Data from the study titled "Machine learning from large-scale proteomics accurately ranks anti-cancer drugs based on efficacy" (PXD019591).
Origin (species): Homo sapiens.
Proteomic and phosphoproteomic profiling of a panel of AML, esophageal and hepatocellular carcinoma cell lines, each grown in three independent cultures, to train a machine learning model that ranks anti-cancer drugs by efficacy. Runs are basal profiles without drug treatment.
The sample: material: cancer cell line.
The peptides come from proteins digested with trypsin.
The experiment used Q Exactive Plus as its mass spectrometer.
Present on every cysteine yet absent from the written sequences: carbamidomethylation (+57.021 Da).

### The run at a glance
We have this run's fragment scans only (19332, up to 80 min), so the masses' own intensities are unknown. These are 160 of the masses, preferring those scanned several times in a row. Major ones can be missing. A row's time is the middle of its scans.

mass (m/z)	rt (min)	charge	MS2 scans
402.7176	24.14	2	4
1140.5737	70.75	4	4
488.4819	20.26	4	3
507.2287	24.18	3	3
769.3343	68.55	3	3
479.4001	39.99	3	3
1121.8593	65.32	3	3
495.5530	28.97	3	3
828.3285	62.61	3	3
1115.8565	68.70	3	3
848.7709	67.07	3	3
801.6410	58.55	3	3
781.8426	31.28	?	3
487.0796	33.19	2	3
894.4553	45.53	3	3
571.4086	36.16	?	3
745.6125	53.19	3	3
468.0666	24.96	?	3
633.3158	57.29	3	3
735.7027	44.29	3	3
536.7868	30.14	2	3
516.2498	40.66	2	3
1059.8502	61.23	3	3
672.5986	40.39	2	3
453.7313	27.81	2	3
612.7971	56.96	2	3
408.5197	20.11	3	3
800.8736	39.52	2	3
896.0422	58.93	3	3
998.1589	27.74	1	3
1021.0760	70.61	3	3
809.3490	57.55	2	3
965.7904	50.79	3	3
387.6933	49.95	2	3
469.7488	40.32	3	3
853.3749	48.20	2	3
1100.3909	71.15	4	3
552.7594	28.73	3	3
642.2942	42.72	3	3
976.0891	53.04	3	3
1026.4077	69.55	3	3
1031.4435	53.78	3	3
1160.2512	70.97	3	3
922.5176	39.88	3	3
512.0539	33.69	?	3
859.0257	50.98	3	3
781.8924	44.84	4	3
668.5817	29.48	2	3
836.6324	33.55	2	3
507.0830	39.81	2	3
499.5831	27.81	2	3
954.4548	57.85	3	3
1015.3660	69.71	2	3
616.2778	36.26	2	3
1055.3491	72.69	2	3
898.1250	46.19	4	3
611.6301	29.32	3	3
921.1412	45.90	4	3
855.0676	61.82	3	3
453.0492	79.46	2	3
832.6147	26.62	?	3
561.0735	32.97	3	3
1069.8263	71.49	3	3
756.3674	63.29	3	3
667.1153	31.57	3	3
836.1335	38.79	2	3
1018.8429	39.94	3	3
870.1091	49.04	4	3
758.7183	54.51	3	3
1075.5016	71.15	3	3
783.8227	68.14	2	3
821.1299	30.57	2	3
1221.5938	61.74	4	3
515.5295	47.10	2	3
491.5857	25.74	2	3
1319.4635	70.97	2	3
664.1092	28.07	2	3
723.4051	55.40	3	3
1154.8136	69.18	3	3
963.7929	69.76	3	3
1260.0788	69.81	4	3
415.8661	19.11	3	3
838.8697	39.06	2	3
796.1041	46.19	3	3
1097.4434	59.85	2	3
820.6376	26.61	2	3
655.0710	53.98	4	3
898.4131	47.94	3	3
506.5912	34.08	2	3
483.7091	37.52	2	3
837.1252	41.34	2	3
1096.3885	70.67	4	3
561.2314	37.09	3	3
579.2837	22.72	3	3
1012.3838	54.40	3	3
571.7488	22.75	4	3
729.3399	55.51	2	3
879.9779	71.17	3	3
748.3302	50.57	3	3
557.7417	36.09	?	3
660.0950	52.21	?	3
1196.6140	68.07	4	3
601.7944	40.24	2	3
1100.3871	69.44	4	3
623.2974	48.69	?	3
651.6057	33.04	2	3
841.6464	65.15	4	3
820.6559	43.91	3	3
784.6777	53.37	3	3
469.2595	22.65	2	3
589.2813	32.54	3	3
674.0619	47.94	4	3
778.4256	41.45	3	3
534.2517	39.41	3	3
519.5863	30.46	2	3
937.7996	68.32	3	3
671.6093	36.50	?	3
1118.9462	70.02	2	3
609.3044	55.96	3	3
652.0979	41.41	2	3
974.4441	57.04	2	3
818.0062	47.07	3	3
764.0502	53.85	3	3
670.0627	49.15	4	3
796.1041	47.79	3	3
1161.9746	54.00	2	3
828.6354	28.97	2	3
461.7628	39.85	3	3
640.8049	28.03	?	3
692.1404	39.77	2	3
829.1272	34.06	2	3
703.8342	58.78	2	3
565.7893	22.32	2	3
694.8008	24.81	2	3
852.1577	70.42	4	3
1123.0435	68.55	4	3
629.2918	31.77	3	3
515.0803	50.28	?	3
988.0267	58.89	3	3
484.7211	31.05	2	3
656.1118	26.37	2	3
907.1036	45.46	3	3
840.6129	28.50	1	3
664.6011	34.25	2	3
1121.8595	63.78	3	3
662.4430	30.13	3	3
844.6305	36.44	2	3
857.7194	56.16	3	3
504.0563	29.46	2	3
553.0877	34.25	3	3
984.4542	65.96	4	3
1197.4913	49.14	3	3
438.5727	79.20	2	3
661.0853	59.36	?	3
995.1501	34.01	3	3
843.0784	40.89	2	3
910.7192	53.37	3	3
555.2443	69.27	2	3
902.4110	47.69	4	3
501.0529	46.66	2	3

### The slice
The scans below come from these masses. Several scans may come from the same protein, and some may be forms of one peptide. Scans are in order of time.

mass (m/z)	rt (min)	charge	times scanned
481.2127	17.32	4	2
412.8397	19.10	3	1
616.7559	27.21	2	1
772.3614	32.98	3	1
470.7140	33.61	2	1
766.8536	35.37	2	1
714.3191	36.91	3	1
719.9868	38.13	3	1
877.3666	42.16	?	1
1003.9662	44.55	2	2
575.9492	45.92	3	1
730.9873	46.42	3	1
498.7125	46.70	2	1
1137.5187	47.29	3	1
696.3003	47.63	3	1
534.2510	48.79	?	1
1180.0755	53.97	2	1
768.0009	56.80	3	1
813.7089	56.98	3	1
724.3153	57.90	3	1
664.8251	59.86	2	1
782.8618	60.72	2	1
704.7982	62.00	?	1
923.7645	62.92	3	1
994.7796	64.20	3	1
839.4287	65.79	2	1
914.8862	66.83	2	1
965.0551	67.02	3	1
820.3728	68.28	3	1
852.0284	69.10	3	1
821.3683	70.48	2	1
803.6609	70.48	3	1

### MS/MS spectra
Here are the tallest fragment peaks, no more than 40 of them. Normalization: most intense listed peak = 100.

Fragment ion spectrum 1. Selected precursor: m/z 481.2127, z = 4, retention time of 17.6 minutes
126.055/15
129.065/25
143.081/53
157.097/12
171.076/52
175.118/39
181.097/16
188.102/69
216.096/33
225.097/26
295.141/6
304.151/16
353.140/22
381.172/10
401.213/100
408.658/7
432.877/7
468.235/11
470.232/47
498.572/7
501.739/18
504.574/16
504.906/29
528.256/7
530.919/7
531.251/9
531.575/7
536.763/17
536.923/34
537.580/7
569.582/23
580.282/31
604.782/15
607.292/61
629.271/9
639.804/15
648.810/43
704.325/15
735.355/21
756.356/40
Labelled peaks:
175.12,y(1)
401.21,y(3)
353.14,y(5)^2+
629.27,y(10)^2+
569.58,y(14)^3+
216.10,b(2)
470.23,y(4)-H3PO4
607.29,y(5)-H3PO4
304.15,y(5)-H3PO4^2+
735.36,y(6)-H3PO4
408.66,y(6)-NH3^2+
468.24,y(8)-H3PO4^2+
536.76,y(9)-H3PO4^2+
580.28,y(10)-H3PO4^2+
648.81,y(11)-H3PO4^2+
756.36,y(13)-H3PO4^2+
295.14,b(3)-H2O
188.10,a(2)
225.10,int(HS)
Putative peptide: NTPSQHSHSIQHS(ph)PER
Confidence: secure, 99%

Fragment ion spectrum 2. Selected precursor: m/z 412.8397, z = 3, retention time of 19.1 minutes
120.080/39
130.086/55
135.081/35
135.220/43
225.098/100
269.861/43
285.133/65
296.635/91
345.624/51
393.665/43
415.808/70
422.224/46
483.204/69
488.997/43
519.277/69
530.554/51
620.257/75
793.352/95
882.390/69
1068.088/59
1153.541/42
Labelled peaks:
422.22,y(4)
519.28,y(5)
285.13,b(2)
130.09,y(1)-NH3
483.20,b(4)-H3PO4
620.26,b(5)-H3PO4
120.08,imm. F
Putative peptide: HFS(ph)EHPSTSK
Confidence: probable, 90%

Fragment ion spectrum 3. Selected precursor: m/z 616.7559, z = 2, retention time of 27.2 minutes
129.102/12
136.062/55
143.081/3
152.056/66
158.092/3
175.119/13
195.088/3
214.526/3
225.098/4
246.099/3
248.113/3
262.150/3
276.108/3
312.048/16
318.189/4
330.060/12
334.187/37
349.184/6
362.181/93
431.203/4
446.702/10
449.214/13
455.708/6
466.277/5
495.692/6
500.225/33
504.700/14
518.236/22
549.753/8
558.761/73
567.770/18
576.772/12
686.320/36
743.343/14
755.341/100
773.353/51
Labelled peaks:
175.12,y(1)
262.15,y(2)
349.18,y(3)
504.70,y(9)^2+
362.18,b(3)
449.21,b(4)
158.09,y(1)-NH3
686.32,y(7)-H3PO4
773.35,y(8)-H3PO4
455.71,y(9)-H3PO4^2+
495.69,y(9)-H2O^2+
431.20,b(4)-H2O
518.24,b(5)-H3PO4
334.19,a(3)
567.77,precursor-H3PO4^2+
225.10,int(HS)
Putative peptide: (pyro)-QLHSS(ph)PGNSSR
Confidence: secure, 99%

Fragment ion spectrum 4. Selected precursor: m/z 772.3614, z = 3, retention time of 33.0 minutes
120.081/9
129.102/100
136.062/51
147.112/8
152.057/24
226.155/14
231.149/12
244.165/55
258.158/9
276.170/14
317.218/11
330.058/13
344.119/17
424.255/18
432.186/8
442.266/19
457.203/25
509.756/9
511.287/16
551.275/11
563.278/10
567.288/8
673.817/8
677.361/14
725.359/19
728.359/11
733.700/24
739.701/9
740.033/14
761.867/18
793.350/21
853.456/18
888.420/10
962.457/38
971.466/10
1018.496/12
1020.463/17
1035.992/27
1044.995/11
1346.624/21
Labelled peaks:
147.11,y(1)
244.17,y(2)
442.27,y(4)
793.35,y(7)
1020.46,y(20)^2+
276.17,b(2)
567.29,b(5)
725.36,b(7)
853.46,b(8)
761.87,b(15)^2+
129.10,y(1)-H2O
226.16,y(2)-H2O
424.26,y(4)-H2O
511.29,y(5)-H3PO4
971.47,y(20)-H3PO4^2+
1045.00,y(21)-H3PO4^2+
258.16,b(2)-H2O
888.42,b(18)-H3PO4^2+
1035.99,b(21)-H3PO4^2+
739.70,precursor-H3PO4^3+
120.08,imm. F
740.03,precursor-H3PO4^3+ 13C
Putative peptide: KFSGFSAKPNNSGEAPSS(ph)PTPK
Confidence: probable, 85%

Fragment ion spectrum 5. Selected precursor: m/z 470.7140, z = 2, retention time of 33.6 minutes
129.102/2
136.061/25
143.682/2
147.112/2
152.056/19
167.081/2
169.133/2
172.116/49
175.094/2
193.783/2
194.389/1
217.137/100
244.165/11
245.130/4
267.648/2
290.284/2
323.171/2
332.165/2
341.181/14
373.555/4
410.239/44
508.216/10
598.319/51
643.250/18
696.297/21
Labelled peaks:
147.11,y(1)
244.17,y(2)
508.22,y(4)
696.30,y(6)
245.13,b(2)
332.17,b(3)
129.10,y(1)-H2O
410.24,y(4)-H3PO4
598.32,y(6)-H3PO4
217.14,a(2)
Putative peptide: MISTPS(ph)PK
Confidence: secure, 99%

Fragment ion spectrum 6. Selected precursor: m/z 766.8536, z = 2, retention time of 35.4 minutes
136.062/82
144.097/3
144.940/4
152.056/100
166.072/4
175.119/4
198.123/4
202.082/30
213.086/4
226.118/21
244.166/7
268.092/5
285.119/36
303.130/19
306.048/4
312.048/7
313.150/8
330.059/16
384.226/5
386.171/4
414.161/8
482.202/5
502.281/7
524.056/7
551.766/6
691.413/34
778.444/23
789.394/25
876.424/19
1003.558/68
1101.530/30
Labelled peaks:
244.17,y(2)
482.20,y(4)
789.39,y(7)
876.42,y(8)
1101.53,y(10)
202.08,b(2)
303.13,b(3)
384.23,y(4)-H3PO4
691.41,y(7)-H3PO4
778.44,y(8)-H3PO4
1003.56,y(10)-H3PO4
502.28,y(10)-H3PO4^2+
285.12,b(3)-H2O
414.16,b(4)-H2O
198.12,int(PQ-CO)
226.12,int(PQ)
313.15,int(PQS)
Putative peptide: SNTEPQSPPIAS(ph)PK
Confidence: secure, 99%

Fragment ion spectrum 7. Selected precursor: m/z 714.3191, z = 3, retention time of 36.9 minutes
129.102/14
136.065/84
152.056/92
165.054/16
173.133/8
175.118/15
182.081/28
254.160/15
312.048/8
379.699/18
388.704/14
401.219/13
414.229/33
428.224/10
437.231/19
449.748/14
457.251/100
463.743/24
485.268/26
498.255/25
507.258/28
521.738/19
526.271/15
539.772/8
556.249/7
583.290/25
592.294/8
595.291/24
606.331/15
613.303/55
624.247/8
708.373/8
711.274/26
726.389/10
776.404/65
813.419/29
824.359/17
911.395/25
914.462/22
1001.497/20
Labelled peaks:
175.12,y(1)
457.25,y(4)
624.25,y(5)
711.27,y(6)
824.36,y(7)
911.40,y(8)
254.16,b(2)
606.33,b(6)
521.74,b(10)^2+
526.27,y(5)-H3PO4
613.30,y(6)-H3PO4
726.39,y(7)-H3PO4
813.42,y(8)-H3PO4
914.46,y(9)-H3PO4
1001.50,y(10)-H3PO4
776.40,b(8)-H3PO4
388.70,b(8)-H3PO4^2+
437.23,b(9)-H3PO4^2+
556.25,b(11)-H2O^2+
Putative peptide: RPPGPTTS(ph)PASTSLSS(ph)PGQR
Confidence: favoured, 75%
Could also be: RPPGPTT(ph)SPASTSLSS(ph)PGQR - outside chance, 20%

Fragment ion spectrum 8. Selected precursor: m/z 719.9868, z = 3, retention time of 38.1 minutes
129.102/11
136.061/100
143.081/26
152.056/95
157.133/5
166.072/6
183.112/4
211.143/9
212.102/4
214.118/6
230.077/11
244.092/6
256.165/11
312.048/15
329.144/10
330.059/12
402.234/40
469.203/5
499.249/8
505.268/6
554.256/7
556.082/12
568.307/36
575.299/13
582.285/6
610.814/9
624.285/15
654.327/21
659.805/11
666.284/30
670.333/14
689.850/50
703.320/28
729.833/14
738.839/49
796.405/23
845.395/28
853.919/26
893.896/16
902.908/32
Labelled peaks:
402.23,y(4)
666.28,y(6)
554.26,y(10)^2+
143.08,b(2)
256.17,b(3)
129.10,y(1)-H2O
568.31,y(6)-H3PO4
505.27,y(10)-H3PO4^2+
624.29,y(12)-H3PO4^2+
659.81,y(13)-H3PO4^2+
703.32,y(14)-H3PO4^2+
738.84,y(15)-H3PO4^2+
845.40,y(18)-H3PO4^2+
902.91,y(19)-H3PO4^2+
214.12,int(GGV)
230.08,int(DGG)
329.14,int(DGGV)
Putative peptide: AALDGGVASAAS(ph)PESKPS(ph)PGTK
Confidence: probable, 90%

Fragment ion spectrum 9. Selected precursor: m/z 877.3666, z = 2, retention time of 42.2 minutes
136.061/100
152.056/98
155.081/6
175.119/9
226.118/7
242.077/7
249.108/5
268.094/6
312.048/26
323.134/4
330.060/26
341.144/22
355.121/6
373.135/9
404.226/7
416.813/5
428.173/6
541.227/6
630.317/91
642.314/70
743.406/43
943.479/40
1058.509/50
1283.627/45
Labelled peaks:
175.12,y(1)
404.23,y(4)
630.32,y(6)
743.41,y(7)
943.48,y(9)
1058.51,y(10)
1283.63,y(13)
642.31,y(13)^2+
373.14,b(4)-H3PO4
155.08,int(PG)
226.12,int(PGA)
341.14,int(PGAD)
541.23,int(PGADAE)
Putative peptide: STDS(ph)PGADAELPESAAR
Confidence: uncertain, 60%
Could also be: S(ph)TDSPGADAELPESAAR - outside chance, 20%; ST(ph)DSPGADAELPESAAR - outside chance, 10%

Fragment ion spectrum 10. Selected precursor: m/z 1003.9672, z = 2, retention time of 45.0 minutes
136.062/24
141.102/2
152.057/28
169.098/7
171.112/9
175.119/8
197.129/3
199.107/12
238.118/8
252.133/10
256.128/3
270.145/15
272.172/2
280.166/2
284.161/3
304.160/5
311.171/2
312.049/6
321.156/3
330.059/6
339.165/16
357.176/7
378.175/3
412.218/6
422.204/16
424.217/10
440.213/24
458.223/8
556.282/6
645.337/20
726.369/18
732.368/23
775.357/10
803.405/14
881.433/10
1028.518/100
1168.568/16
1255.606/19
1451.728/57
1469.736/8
Labelled peaks:
175.12,y(1)
304.16,y(2)
645.34,y(5)
732.37,y(6)
803.41,y(7)
1028.52,y(9)
775.36,y(14)^2+
199.11,b(2)
270.15,b(3)
357.18,b(4)
458.22,b(5)
556.28,y(10)-H3PO4^2+
1168.57,y(11)-H3PO4
1255.61,y(12)-H3PO4
1451.73,y(14)-H3PO4
726.37,y(14)-H3PO4^2+
252.13,b(3)-H2O
339.17,b(4)-H2O
440.21,b(5)-H2O
881.43,b(10)-H3PO4
171.11,a(2)
141.10,int(PA-CO)
169.10,int(PA)
197.13,int(PV)
238.12,int(PAS-H2O)
256.13,int(PAS)
284.16,int(PVS)
Putative peptide: TPASTPVSGT(ph)PQASPMIER
Confidence: probable, 95%

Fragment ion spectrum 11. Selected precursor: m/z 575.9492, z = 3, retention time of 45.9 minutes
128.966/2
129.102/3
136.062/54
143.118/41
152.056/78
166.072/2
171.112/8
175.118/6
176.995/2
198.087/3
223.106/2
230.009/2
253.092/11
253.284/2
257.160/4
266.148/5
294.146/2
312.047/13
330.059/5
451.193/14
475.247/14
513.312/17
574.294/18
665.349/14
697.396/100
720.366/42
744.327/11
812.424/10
Labelled peaks:
175.12,y(1)
513.31,y(4)
257.16,y(4)^2+
697.40,y(6)
812.42,y(7)
475.25,y(8)^2+
574.29,y(10)^2+
171.11,b(2)
665.35,y(12)-H3PO4^2+
143.12,a(2)
253.09,int(HD)
451.19,int(PTHD)
Putative peptide: GLQS(ph)LPTHDPSPLQR
Confidence: secure, 99%

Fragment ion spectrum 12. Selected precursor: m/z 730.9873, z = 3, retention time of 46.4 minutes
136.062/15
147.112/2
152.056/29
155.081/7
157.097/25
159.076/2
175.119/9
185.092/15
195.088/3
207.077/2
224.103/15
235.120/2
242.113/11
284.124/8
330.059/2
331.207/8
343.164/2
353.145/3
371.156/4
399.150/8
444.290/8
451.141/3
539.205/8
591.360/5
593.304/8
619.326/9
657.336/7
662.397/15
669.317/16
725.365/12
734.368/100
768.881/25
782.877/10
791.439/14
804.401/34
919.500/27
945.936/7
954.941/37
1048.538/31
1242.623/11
Labelled peaks:
175.12,y(1)
331.21,y(3)
444.29,y(4)
591.36,y(5)
662.40,y(6)
791.44,y(7)
919.50,y(8)
1048.54,y(9)
593.30,y(10)^2+
1242.62,y(11)
657.34,y(12)^2+
734.37,y(14)^2+
185.09,b(2)
242.11,b(3)
371.16,b(4)
725.37,y(14)-H2O^2+
768.88,y(15)-H3PO4^2+
804.40,y(16)-H3PO4^2+
954.94,y(19)-H3PO4^2+
224.10,b(3)-H2O
353.15,b(4)-H2O
539.21,b(6)-H2O
157.10,a(2)
155.08,int(PG)
195.09,int(GH)
284.12,int(PGE)
399.15,int(PGED)
Putative peptide: SPGEDAS(ph)PGAGHEQEAFLGVR
Confidence: secure, 99%

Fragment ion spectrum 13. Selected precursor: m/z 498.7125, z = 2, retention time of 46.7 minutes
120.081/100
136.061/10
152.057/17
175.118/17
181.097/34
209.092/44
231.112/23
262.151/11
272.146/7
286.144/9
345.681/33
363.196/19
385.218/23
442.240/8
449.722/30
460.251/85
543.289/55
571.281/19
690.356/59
Labelled peaks:
175.12,y(1)
262.15,y(2)
363.20,y(3)
460.25,y(4)
209.09,b(2)
442.24,y(4)-H2O
543.29,y(5)-H3PO4
272.15,y(5)-H3PO4^2+
690.36,y(6)-H3PO4
345.68,y(6)-H3PO4^2+
181.10,a(2)
449.72,precursor-H3PO4^2+
120.08,imm. F
Putative peptide: (pyro)-QPFT(ph)PTSR
Confidence: secure, 99%

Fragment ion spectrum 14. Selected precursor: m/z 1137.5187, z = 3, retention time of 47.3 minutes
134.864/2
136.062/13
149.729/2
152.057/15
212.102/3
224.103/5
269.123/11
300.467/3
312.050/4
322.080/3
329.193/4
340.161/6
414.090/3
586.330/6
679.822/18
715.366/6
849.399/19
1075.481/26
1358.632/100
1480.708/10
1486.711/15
Labelled peaks:
329.19,y(3)
586.33,y(6)
715.37,y(7)
1075.48,y(10)
1358.63,y(13)
679.82,y(13)^2+
849.40,y(17)^2+
212.10,int(PN)
269.12,int(PNG)
322.08,int(PGS(ph))
340.16,int(APNG)
Putative peptide: GAPGS(ph)PTQERPAGGLGEAPNGAPSVCAEEGSLGPR
Confidence: uncertain, 50%
Could also be: GAPGSPT(ph)QERPAGGLGEAPNGAPSVCAEEGSLGPR - outside chance, 5%

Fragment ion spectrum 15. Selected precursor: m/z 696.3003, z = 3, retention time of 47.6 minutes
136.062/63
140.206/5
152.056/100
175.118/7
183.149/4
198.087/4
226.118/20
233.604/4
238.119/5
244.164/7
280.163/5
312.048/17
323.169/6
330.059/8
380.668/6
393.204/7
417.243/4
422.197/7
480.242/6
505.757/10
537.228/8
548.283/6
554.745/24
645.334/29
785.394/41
Labelled peaks:
175.12,y(1)
417.24,y(3)
548.28,y(4)
645.33,y(5)
323.17,y(5)^2+
554.75,y(9)^2+
785.39,y(7)-H3PO4
393.20,y(7)-H3PO4^2+
505.76,y(9)-H3PO4^2+
Putative peptide: T(ph)PASTPVSGTPQAS(ph)PMIER
Confidence: uncertain, 45%
Could also be: TPAST(ph)PVSGTPQAS(ph)PMIER - outside chance, 20%; TPASTPVSGT(ph)PQAS(ph)PMIER - outside chance, 10%; TPAS(ph)TPVSGTPQAS(ph)PMIER - outside chance, 10%

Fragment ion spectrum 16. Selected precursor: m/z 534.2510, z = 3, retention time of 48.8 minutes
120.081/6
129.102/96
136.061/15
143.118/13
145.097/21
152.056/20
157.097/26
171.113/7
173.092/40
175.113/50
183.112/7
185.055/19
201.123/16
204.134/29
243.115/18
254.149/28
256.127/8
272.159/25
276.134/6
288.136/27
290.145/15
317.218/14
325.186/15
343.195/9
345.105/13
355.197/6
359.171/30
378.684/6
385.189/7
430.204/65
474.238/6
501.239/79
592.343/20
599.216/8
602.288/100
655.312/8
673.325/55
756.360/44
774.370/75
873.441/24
Labelled peaks:
290.15,y(2)
599.22,y(5)
157.10,b(2)
288.14,b(3)
359.17,b(4)
430.20,y(4)-H3PO4
501.24,y(5)-H3PO4
602.29,y(6)-H3PO4
673.33,y(7)-H3PO4
774.37,y(8)-H3PO4
873.44,y(9)-H3PO4
129.10,a(2)
143.12,int(AV-CO)
145.10,int(TA-CO)
171.11,int(AV)
173.09,int(TA)
183.11,int(VT-H2O)
201.12,int(VT)
254.15,int(AVT-H2O)
272.16,int(AVT)
343.20,int(AVTA)
Putative peptide: GVMAVTAVTATAAS(ph)DR
Confidence: secure, 99%

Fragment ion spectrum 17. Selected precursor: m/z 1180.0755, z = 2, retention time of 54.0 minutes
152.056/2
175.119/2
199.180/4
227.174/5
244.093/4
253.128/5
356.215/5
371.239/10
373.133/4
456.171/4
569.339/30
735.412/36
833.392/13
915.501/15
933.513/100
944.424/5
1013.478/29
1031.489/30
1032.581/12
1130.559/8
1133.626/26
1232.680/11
Labelled peaks:
175.12,y(1)
371.24,y(3)
569.34,y(5)
833.39,y(7)
1031.49,y(9)
1130.56,y(10)
227.17,b(2)
356.22,b(3)
735.41,y(7)-H3PO4
933.51,y(9)-H3PO4
1013.48,y(9)-H2O
1032.58,y(10)-H3PO4
1133.63,y(11)-H3PO4
199.18,a(2)
244.09,int(EN)
373.13,int(EEN)
Putative peptide: LLEENETEAVTVPTPS(ph)PTPVR
Confidence: probable, 95%

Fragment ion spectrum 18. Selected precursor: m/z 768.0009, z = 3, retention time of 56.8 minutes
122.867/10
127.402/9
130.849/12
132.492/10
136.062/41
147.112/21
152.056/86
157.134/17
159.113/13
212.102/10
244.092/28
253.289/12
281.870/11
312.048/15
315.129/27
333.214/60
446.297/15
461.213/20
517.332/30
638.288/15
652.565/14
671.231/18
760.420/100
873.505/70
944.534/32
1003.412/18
Labelled peaks:
147.11,y(1)
333.21,y(3)
446.30,y(4)
517.33,y(5)
760.42,y(7)
873.51,y(8)
944.53,y(9)
461.21,b(6)
244.09,int(DQ)
315.13,int(NEA)
Putative peptide: AGGAGFGT(ph)DGDDQEAINEAISVK
Confidence: probable, 90%

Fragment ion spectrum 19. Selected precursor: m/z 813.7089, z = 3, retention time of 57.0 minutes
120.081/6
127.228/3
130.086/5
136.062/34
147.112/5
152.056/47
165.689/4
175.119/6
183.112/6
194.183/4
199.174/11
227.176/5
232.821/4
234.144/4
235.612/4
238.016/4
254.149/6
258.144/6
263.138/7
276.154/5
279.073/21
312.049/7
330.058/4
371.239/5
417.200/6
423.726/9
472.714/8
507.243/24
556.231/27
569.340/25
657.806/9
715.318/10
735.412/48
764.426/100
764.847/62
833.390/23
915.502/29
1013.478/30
Relative to scan 17, this peptide measures about 79.97 Da heavier. Recurring here: that scan's b(2), y(1), y(3), y(5) and y(7).
Labelled peaks:
175.12,y(1)
371.24,y(3)
569.34,y(5)
833.39,y(7)
417.20,y(7)^2+
556.23,y(9)^2+
227.18,b(2)
735.41,y(7)-H3PO4
1013.48,y(9)-H3PO4
507.24,y(9)-H3PO4^2+
Putative peptide: LLEENETEAVTVPT(ph)PS(ph)PTPVR
Confidence: probable, 90%

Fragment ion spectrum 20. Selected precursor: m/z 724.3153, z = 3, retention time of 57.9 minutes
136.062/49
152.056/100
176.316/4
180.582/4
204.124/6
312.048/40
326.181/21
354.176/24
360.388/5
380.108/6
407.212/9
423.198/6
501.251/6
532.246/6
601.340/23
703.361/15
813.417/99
Labelled peaks:
601.34,y(6)
813.42,y(8)
407.21,y(8)^2+
703.36,y(14)^2+
354.18,b(5)-H3PO4
501.25,b(6)-H3PO4
Putative peptide: GS(ph)GGLFS(ph)PSTAHVPDGALGQR
Confidence: probable, 90%

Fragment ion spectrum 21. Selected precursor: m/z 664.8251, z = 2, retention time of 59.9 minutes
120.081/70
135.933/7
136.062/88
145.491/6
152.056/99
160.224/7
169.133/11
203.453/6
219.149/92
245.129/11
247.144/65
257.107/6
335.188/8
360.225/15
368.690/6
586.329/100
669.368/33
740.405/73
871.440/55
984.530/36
Labelled peaks:
586.33,y(5)
247.14,b(2)
360.23,b(3)
245.13,y(2)-NH3
669.37,y(6)-H3PO4
335.19,y(6)-H3PO4^2+
740.41,y(7)-H3PO4
871.44,y(8)-H3PO4
984.53,y(9)-H3PO4
219.15,a(2)
120.08,imm. F
Putative peptide: FVLMAT(ph)PNLSR
Confidence: secure, 99%

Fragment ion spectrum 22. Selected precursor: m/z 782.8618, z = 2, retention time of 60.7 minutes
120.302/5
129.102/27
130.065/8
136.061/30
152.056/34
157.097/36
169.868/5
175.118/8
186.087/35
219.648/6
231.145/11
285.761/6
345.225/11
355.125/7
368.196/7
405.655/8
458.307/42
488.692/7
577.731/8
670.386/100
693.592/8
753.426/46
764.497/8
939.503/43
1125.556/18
Labelled peaks:
175.12,y(1)
345.23,y(3)
458.31,y(4)
670.39,y(6)
157.10,b(2)
753.43,y(7)-H3PO4
939.50,y(8)-H3PO4
1125.56,y(10)-H3PO4
129.10,a(2)
186.09,int(GQ)
Putative peptide: GVGQADWT(ph)PDLGLR
Confidence: secure, 99%

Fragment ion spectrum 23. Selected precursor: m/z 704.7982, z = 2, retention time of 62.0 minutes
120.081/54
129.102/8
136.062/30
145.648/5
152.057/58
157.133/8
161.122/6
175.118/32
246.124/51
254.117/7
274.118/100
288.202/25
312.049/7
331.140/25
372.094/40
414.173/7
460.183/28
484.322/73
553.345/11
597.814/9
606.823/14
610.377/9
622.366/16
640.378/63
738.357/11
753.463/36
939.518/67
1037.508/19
Labelled peaks:
175.12,y(1)
288.20,y(2)
484.32,y(4)
738.36,y(6)
1037.51,y(9)
372.09,b(3)
553.35,y(5)-H3PO4
640.38,y(6)-H3PO4
753.46,y(7)-H3PO4
939.52,y(9)-H3PO4
274.12,b(3)-H3PO4
331.14,b(4)-H3PO4
460.18,b(5)-H3PO4
120.08,imm. F
Putative peptide: S(ph)GFGEISS(ph)PVIR
Confidence: probable, 95%

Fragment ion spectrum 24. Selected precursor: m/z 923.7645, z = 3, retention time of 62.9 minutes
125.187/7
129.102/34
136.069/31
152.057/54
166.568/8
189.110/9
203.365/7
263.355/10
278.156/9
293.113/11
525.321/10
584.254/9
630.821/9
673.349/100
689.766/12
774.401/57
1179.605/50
Labelled peaks:
673.35,y(6)
774.40,y(7)
1179.61,y(10)
689.77,b(12)^2+
129.10,y(1)-H2O
630.82,y(11)-H2O^2+
584.25,b(11)-H3PO4^2+
293.11,int(YE)
Putative peptide: KPEDS(ph)PSDDDVLIVYELTPTAEQK
Confidence: uncertain, 50%
Could also be: KPEDSPS(ph)DDDVLIVYELTPTAEQK - outside chance, 10%

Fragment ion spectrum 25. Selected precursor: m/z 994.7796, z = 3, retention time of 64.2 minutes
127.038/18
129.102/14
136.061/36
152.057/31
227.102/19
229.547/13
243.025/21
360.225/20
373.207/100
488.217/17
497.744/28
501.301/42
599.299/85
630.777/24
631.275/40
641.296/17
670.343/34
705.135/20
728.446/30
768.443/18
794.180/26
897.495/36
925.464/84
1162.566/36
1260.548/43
Labelled peaks:
373.21,y(3)
599.30,y(5)
670.34,y(6)
925.46,y(9)
1260.55,y(12)
630.78,y(12)^2+
129.10,y(1)-H2O
497.74,y(10)-H3PO4^2+
1162.57,y(12)-H3PO4
227.10,int(PE)
Putative peptide: EDS(ph)TLALAVGSESPLATPAS(ph)PSAAPEPEK
Confidence: outside chance, 30%
Could also be: EDST(ph)LALAVGSESPLATPAS(ph)PSAAPEPEK - outside chance, 20%

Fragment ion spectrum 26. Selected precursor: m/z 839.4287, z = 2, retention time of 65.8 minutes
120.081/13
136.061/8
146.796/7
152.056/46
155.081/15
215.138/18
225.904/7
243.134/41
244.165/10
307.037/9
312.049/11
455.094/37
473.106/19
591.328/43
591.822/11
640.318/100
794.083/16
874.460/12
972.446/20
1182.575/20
Labelled peaks:
244.17,y(2)
972.45,y(8)
1182.58,y(10)
640.32,y(11)^2+
243.13,b(2)
874.46,y(8)-H3PO4
591.33,y(11)-H3PO4^2+
215.14,a(2)
155.08,int(GP)
120.08,imm. F
Putative peptide: ELVGPPLAETVFT(ph)PK
Confidence: favoured, 75%
Could also be: ELVGPPLAET(ph)VFTPK - outside chance, 15%

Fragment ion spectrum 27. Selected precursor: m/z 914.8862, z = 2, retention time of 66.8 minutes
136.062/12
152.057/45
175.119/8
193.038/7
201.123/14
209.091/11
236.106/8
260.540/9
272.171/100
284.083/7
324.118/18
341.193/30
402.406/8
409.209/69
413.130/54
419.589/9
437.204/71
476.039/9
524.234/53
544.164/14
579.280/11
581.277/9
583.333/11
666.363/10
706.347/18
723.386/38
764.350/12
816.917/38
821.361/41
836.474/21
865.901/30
Labelled peaks:
175.12,y(1)
272.17,y(2)
209.09,b(2)
324.12,b(3)
437.20,b(4)
524.23,b(5)
341.19,y(3)-H3PO4
583.33,y(6)-H3PO4
764.35,y(7)-H3PO4
821.36,y(8)-H3PO4
409.21,a(4)
865.90,precursor-H3PO4^2+
201.12,int(IS)
Putative peptide: (pyro)-QPDISCILGT(ph)GGKS(ph)PR
Confidence: secure, 99%

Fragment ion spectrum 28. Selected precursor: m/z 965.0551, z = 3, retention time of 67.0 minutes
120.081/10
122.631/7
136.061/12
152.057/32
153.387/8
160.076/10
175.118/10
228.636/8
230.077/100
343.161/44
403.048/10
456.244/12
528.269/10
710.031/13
Labelled peaks:
175.12,y(1)
230.08,b(2)
343.16,b(3)
456.24,b(4)
120.08,imm. F
Putative peptide: DNLLFGDEIIT(ph)N(deam)GFHSCESDEEDR
Confidence: outside chance, 35%
Could also be: DNLLFGDEIITNGFHSCES(ph)DEEDR with an M+1 precursor - outside chance, 15%; DNLLFGDEIITNGFHS(ph)CESDEEDR with an M+1 precursor - outside chance, 10%

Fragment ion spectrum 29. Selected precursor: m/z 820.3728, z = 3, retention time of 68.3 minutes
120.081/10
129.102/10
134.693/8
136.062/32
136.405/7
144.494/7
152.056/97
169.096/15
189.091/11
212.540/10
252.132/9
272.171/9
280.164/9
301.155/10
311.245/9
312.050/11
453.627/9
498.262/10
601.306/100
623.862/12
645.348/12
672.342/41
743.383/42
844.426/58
Labelled peaks:
601.31,y(5)
301.16,y(5)^2+
672.34,y(6)
743.38,y(7)
844.43,y(8)
169.10,int(PA)
120.08,imm. F
Putative peptide: AYTS(ph)PLIDMFNNPATAAPNSQR
Confidence: uncertain, 45%
Could also be: AY(ph)TSPLIDMFNNPATAAPNSQR - outside chance, 10%; AYT(ph)SPLIDMFNNPATAAPNSQR - outside chance, 5%

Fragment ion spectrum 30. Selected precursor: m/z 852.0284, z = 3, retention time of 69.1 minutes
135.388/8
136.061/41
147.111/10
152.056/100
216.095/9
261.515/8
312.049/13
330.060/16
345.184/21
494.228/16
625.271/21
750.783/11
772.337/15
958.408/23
Labelled peaks:
147.11,y(1)
494.23,y(4)
625.27,y(5)
772.34,y(6)
958.41,y(8)
Putative peptide: ASSQVLSES(ph)PSQDSLDAFMSEMK
Confidence: outside chance, 25%
Could also be: ASS(ph)QVLSESPSQDSLDAFMSEMK - outside chance, 5%; ASSQVLSESPS(ph)QDSLDAFMSEMK - outside chance, 5%; ASSQVLS(ph)ESPSQDSLDAFMSEMK - outside chance, 5%

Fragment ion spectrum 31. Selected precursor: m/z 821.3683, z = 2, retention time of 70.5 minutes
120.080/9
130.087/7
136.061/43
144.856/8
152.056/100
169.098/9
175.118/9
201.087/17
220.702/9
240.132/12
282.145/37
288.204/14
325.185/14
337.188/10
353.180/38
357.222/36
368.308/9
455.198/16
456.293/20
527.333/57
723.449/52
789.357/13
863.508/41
Labelled peaks:
175.12,y(1)
288.20,y(2)
455.20,y(3)
282.15,b(3)
353.18,b(4)
357.22,y(3)-H3PO4
456.29,y(4)-H3PO4
527.33,y(5)-H3PO4
723.45,y(7)-H3PO4
325.19,a(4)
201.09,int(AE)
Putative peptide: (pyro)-QGLAETAS(ph)PVAVS(ph)LR
Confidence: favoured, 80%
Could also be: (pyro)-QGLAET(ph)ASPVAVS(ph)LR - outside chance, 15%

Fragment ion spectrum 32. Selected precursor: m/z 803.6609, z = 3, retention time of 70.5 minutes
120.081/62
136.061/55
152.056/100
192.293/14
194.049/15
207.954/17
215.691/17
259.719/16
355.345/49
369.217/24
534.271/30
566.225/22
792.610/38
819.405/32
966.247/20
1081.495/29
Labelled peaks:
534.27,y(6)
819.41,y(9)
1081.50,y(11)
120.08,imm. F
Putative peptide: S(ph)PLAPS(ph)EGAGSDVFDGDLGMGAAK
Confidence: outside chance, 30%
Could also be: S(ph)PLAPSEGAGS(ph)DVFDGDLGMGAAK - outside chance, 20%; SPLAPS(ph)EGAGS(ph)DVFDGDLGMGAAK - outside chance, 15%

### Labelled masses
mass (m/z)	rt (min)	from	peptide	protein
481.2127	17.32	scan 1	NTPSQHSHSIQHS(ph)PER	BCLAF1
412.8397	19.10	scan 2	HFS(ph)EHPSTSK	HTATSF1
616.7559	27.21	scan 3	(pyro)-QLHSS(ph)PGNSSR	CRYBG1
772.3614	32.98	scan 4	KFSGFSAKPNNSGEAPSS(ph)PTPK	LIG3
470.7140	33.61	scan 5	MISTPS(ph)PK	NCBP3
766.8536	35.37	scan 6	SNTEPQSPPIAS(ph)PK	TMF1
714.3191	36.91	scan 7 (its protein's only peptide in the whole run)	RPPGPTTS(ph)PASTSLSS(ph)PGQR (site uncertain)	PLCB3 (rests on one peptide)
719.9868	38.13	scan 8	AALDGGVASAAS(ph)PESKPS(ph)PGTK	CRYBG1
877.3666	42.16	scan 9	STDS(ph)PGADAELPESAAR (site uncertain)	CRYBG1
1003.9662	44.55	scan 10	TPASTPVSGT(ph)PQASPMIER	BAIAP2L1
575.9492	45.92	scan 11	GLQS(ph)LPTHDPSPLQR	ERBB2
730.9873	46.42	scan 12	SPGEDAS(ph)PGAGHEQEAFLGVR	CRYBG1
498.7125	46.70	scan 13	(pyro)-QPFT(ph)PTSR	NUP107
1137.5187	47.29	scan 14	GAPGS(ph)PTQERPAGGLGEAPNGAPSVCAEEGSLGPR (uncertain)	CRYBG1, if the peptide is right
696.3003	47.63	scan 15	T(ph)PASTPVSGTPQAS(ph)PMIER (only a guess)	BAIAP2L1, if the peptide is right
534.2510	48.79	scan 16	GVMAVTAVTATAAS(ph)DR	HDGFL2
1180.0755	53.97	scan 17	LLEENETEAVTVPTPS(ph)PTPVR	BAIAP2L1
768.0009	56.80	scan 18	AGGAGFGT(ph)DGDDQEAINEAISVK	SIRT1
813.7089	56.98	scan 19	LLEENETEAVTVPT(ph)PS(ph)PTPVR	BAIAP2L1
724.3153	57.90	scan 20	GS(ph)GGLFS(ph)PSTAHVPDGALGQR	TNKS1BP1
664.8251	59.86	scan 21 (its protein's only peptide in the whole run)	FVLMAT(ph)PNLSR	AGAP1 (rests on one peptide)
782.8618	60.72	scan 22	GVGQADWT(ph)PDLGLR	TNKS1BP1
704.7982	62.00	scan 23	S(ph)GFGEISS(ph)PVIR	NUP107
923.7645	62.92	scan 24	KPEDS(ph)PSDDDVLIVYELTPTAEQK (uncertain)	RANBP2, if the peptide is right
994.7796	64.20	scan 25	EDS(ph)TLALAVGSESPLATPAS(ph)PSAAPEPEK (only a guess)	KIAA1671, if the peptide is right
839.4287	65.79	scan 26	ELVGPPLAETVFT(ph)PK (site uncertain)	RANBP2
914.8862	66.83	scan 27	(pyro)-QPDISCILGT(ph)GGKS(ph)PR	NUP107
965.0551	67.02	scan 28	DNLLFGDEIIT(ph)N(deam)GFHSCESDEEDR (only a guess)	SIRT1, if the peptide is right
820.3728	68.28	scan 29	AYTS(ph)PLIDMFNNPATAAPNSQR (only a guess)	BAIAP2L1, if the peptide is right
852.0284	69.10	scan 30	ASSQVLSES(ph)PSQDSLDAFMSEMK (only a guess)	SLC4A1AP, if the peptide is right
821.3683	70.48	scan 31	(pyro)-QGLAETAS(ph)PVAVS(ph)LR (site uncertain)	PCM1
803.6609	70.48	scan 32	S(ph)PLAPS(ph)EGAGSDVFDGDLGMGAAK (only a guess)	ERBB2, if the peptide is right

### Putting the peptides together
- Scans 3, 8, 9 and 12: 4 peptides of Beta/gamma crystallin domain-containing protein 1 (CRYBG1, Q9Y4K1). These scans cover residues 254-264, 274-294, 427-443 and 472-493 of its 2131 residues. Scan 14 may belong here too.
- Scans 10, 17 and 19: 2 peptides of BAR/IMD domain-containing adapter protein 2-like 1 (BAIAP2L1, Q9UHR4). These scans cover residues 248-266 and 399-419 of its 511 residues. Scans 15 and 29 may belong here too.
- Scans 13, 23 and 27: 3 peptides of Nuclear pore complex protein Nup107 (NUP107, P57740). These scans cover residues 4-15, 61-68 and 73-88 of its 925 residues.
- Scans 20 and 22: 2 peptides of 182 kDa tankyrase-1-binding protein (TNKS1BP1, Q9C0C2). These scans cover residues 1023-1043 and 1275-1288 of its 1729 residues.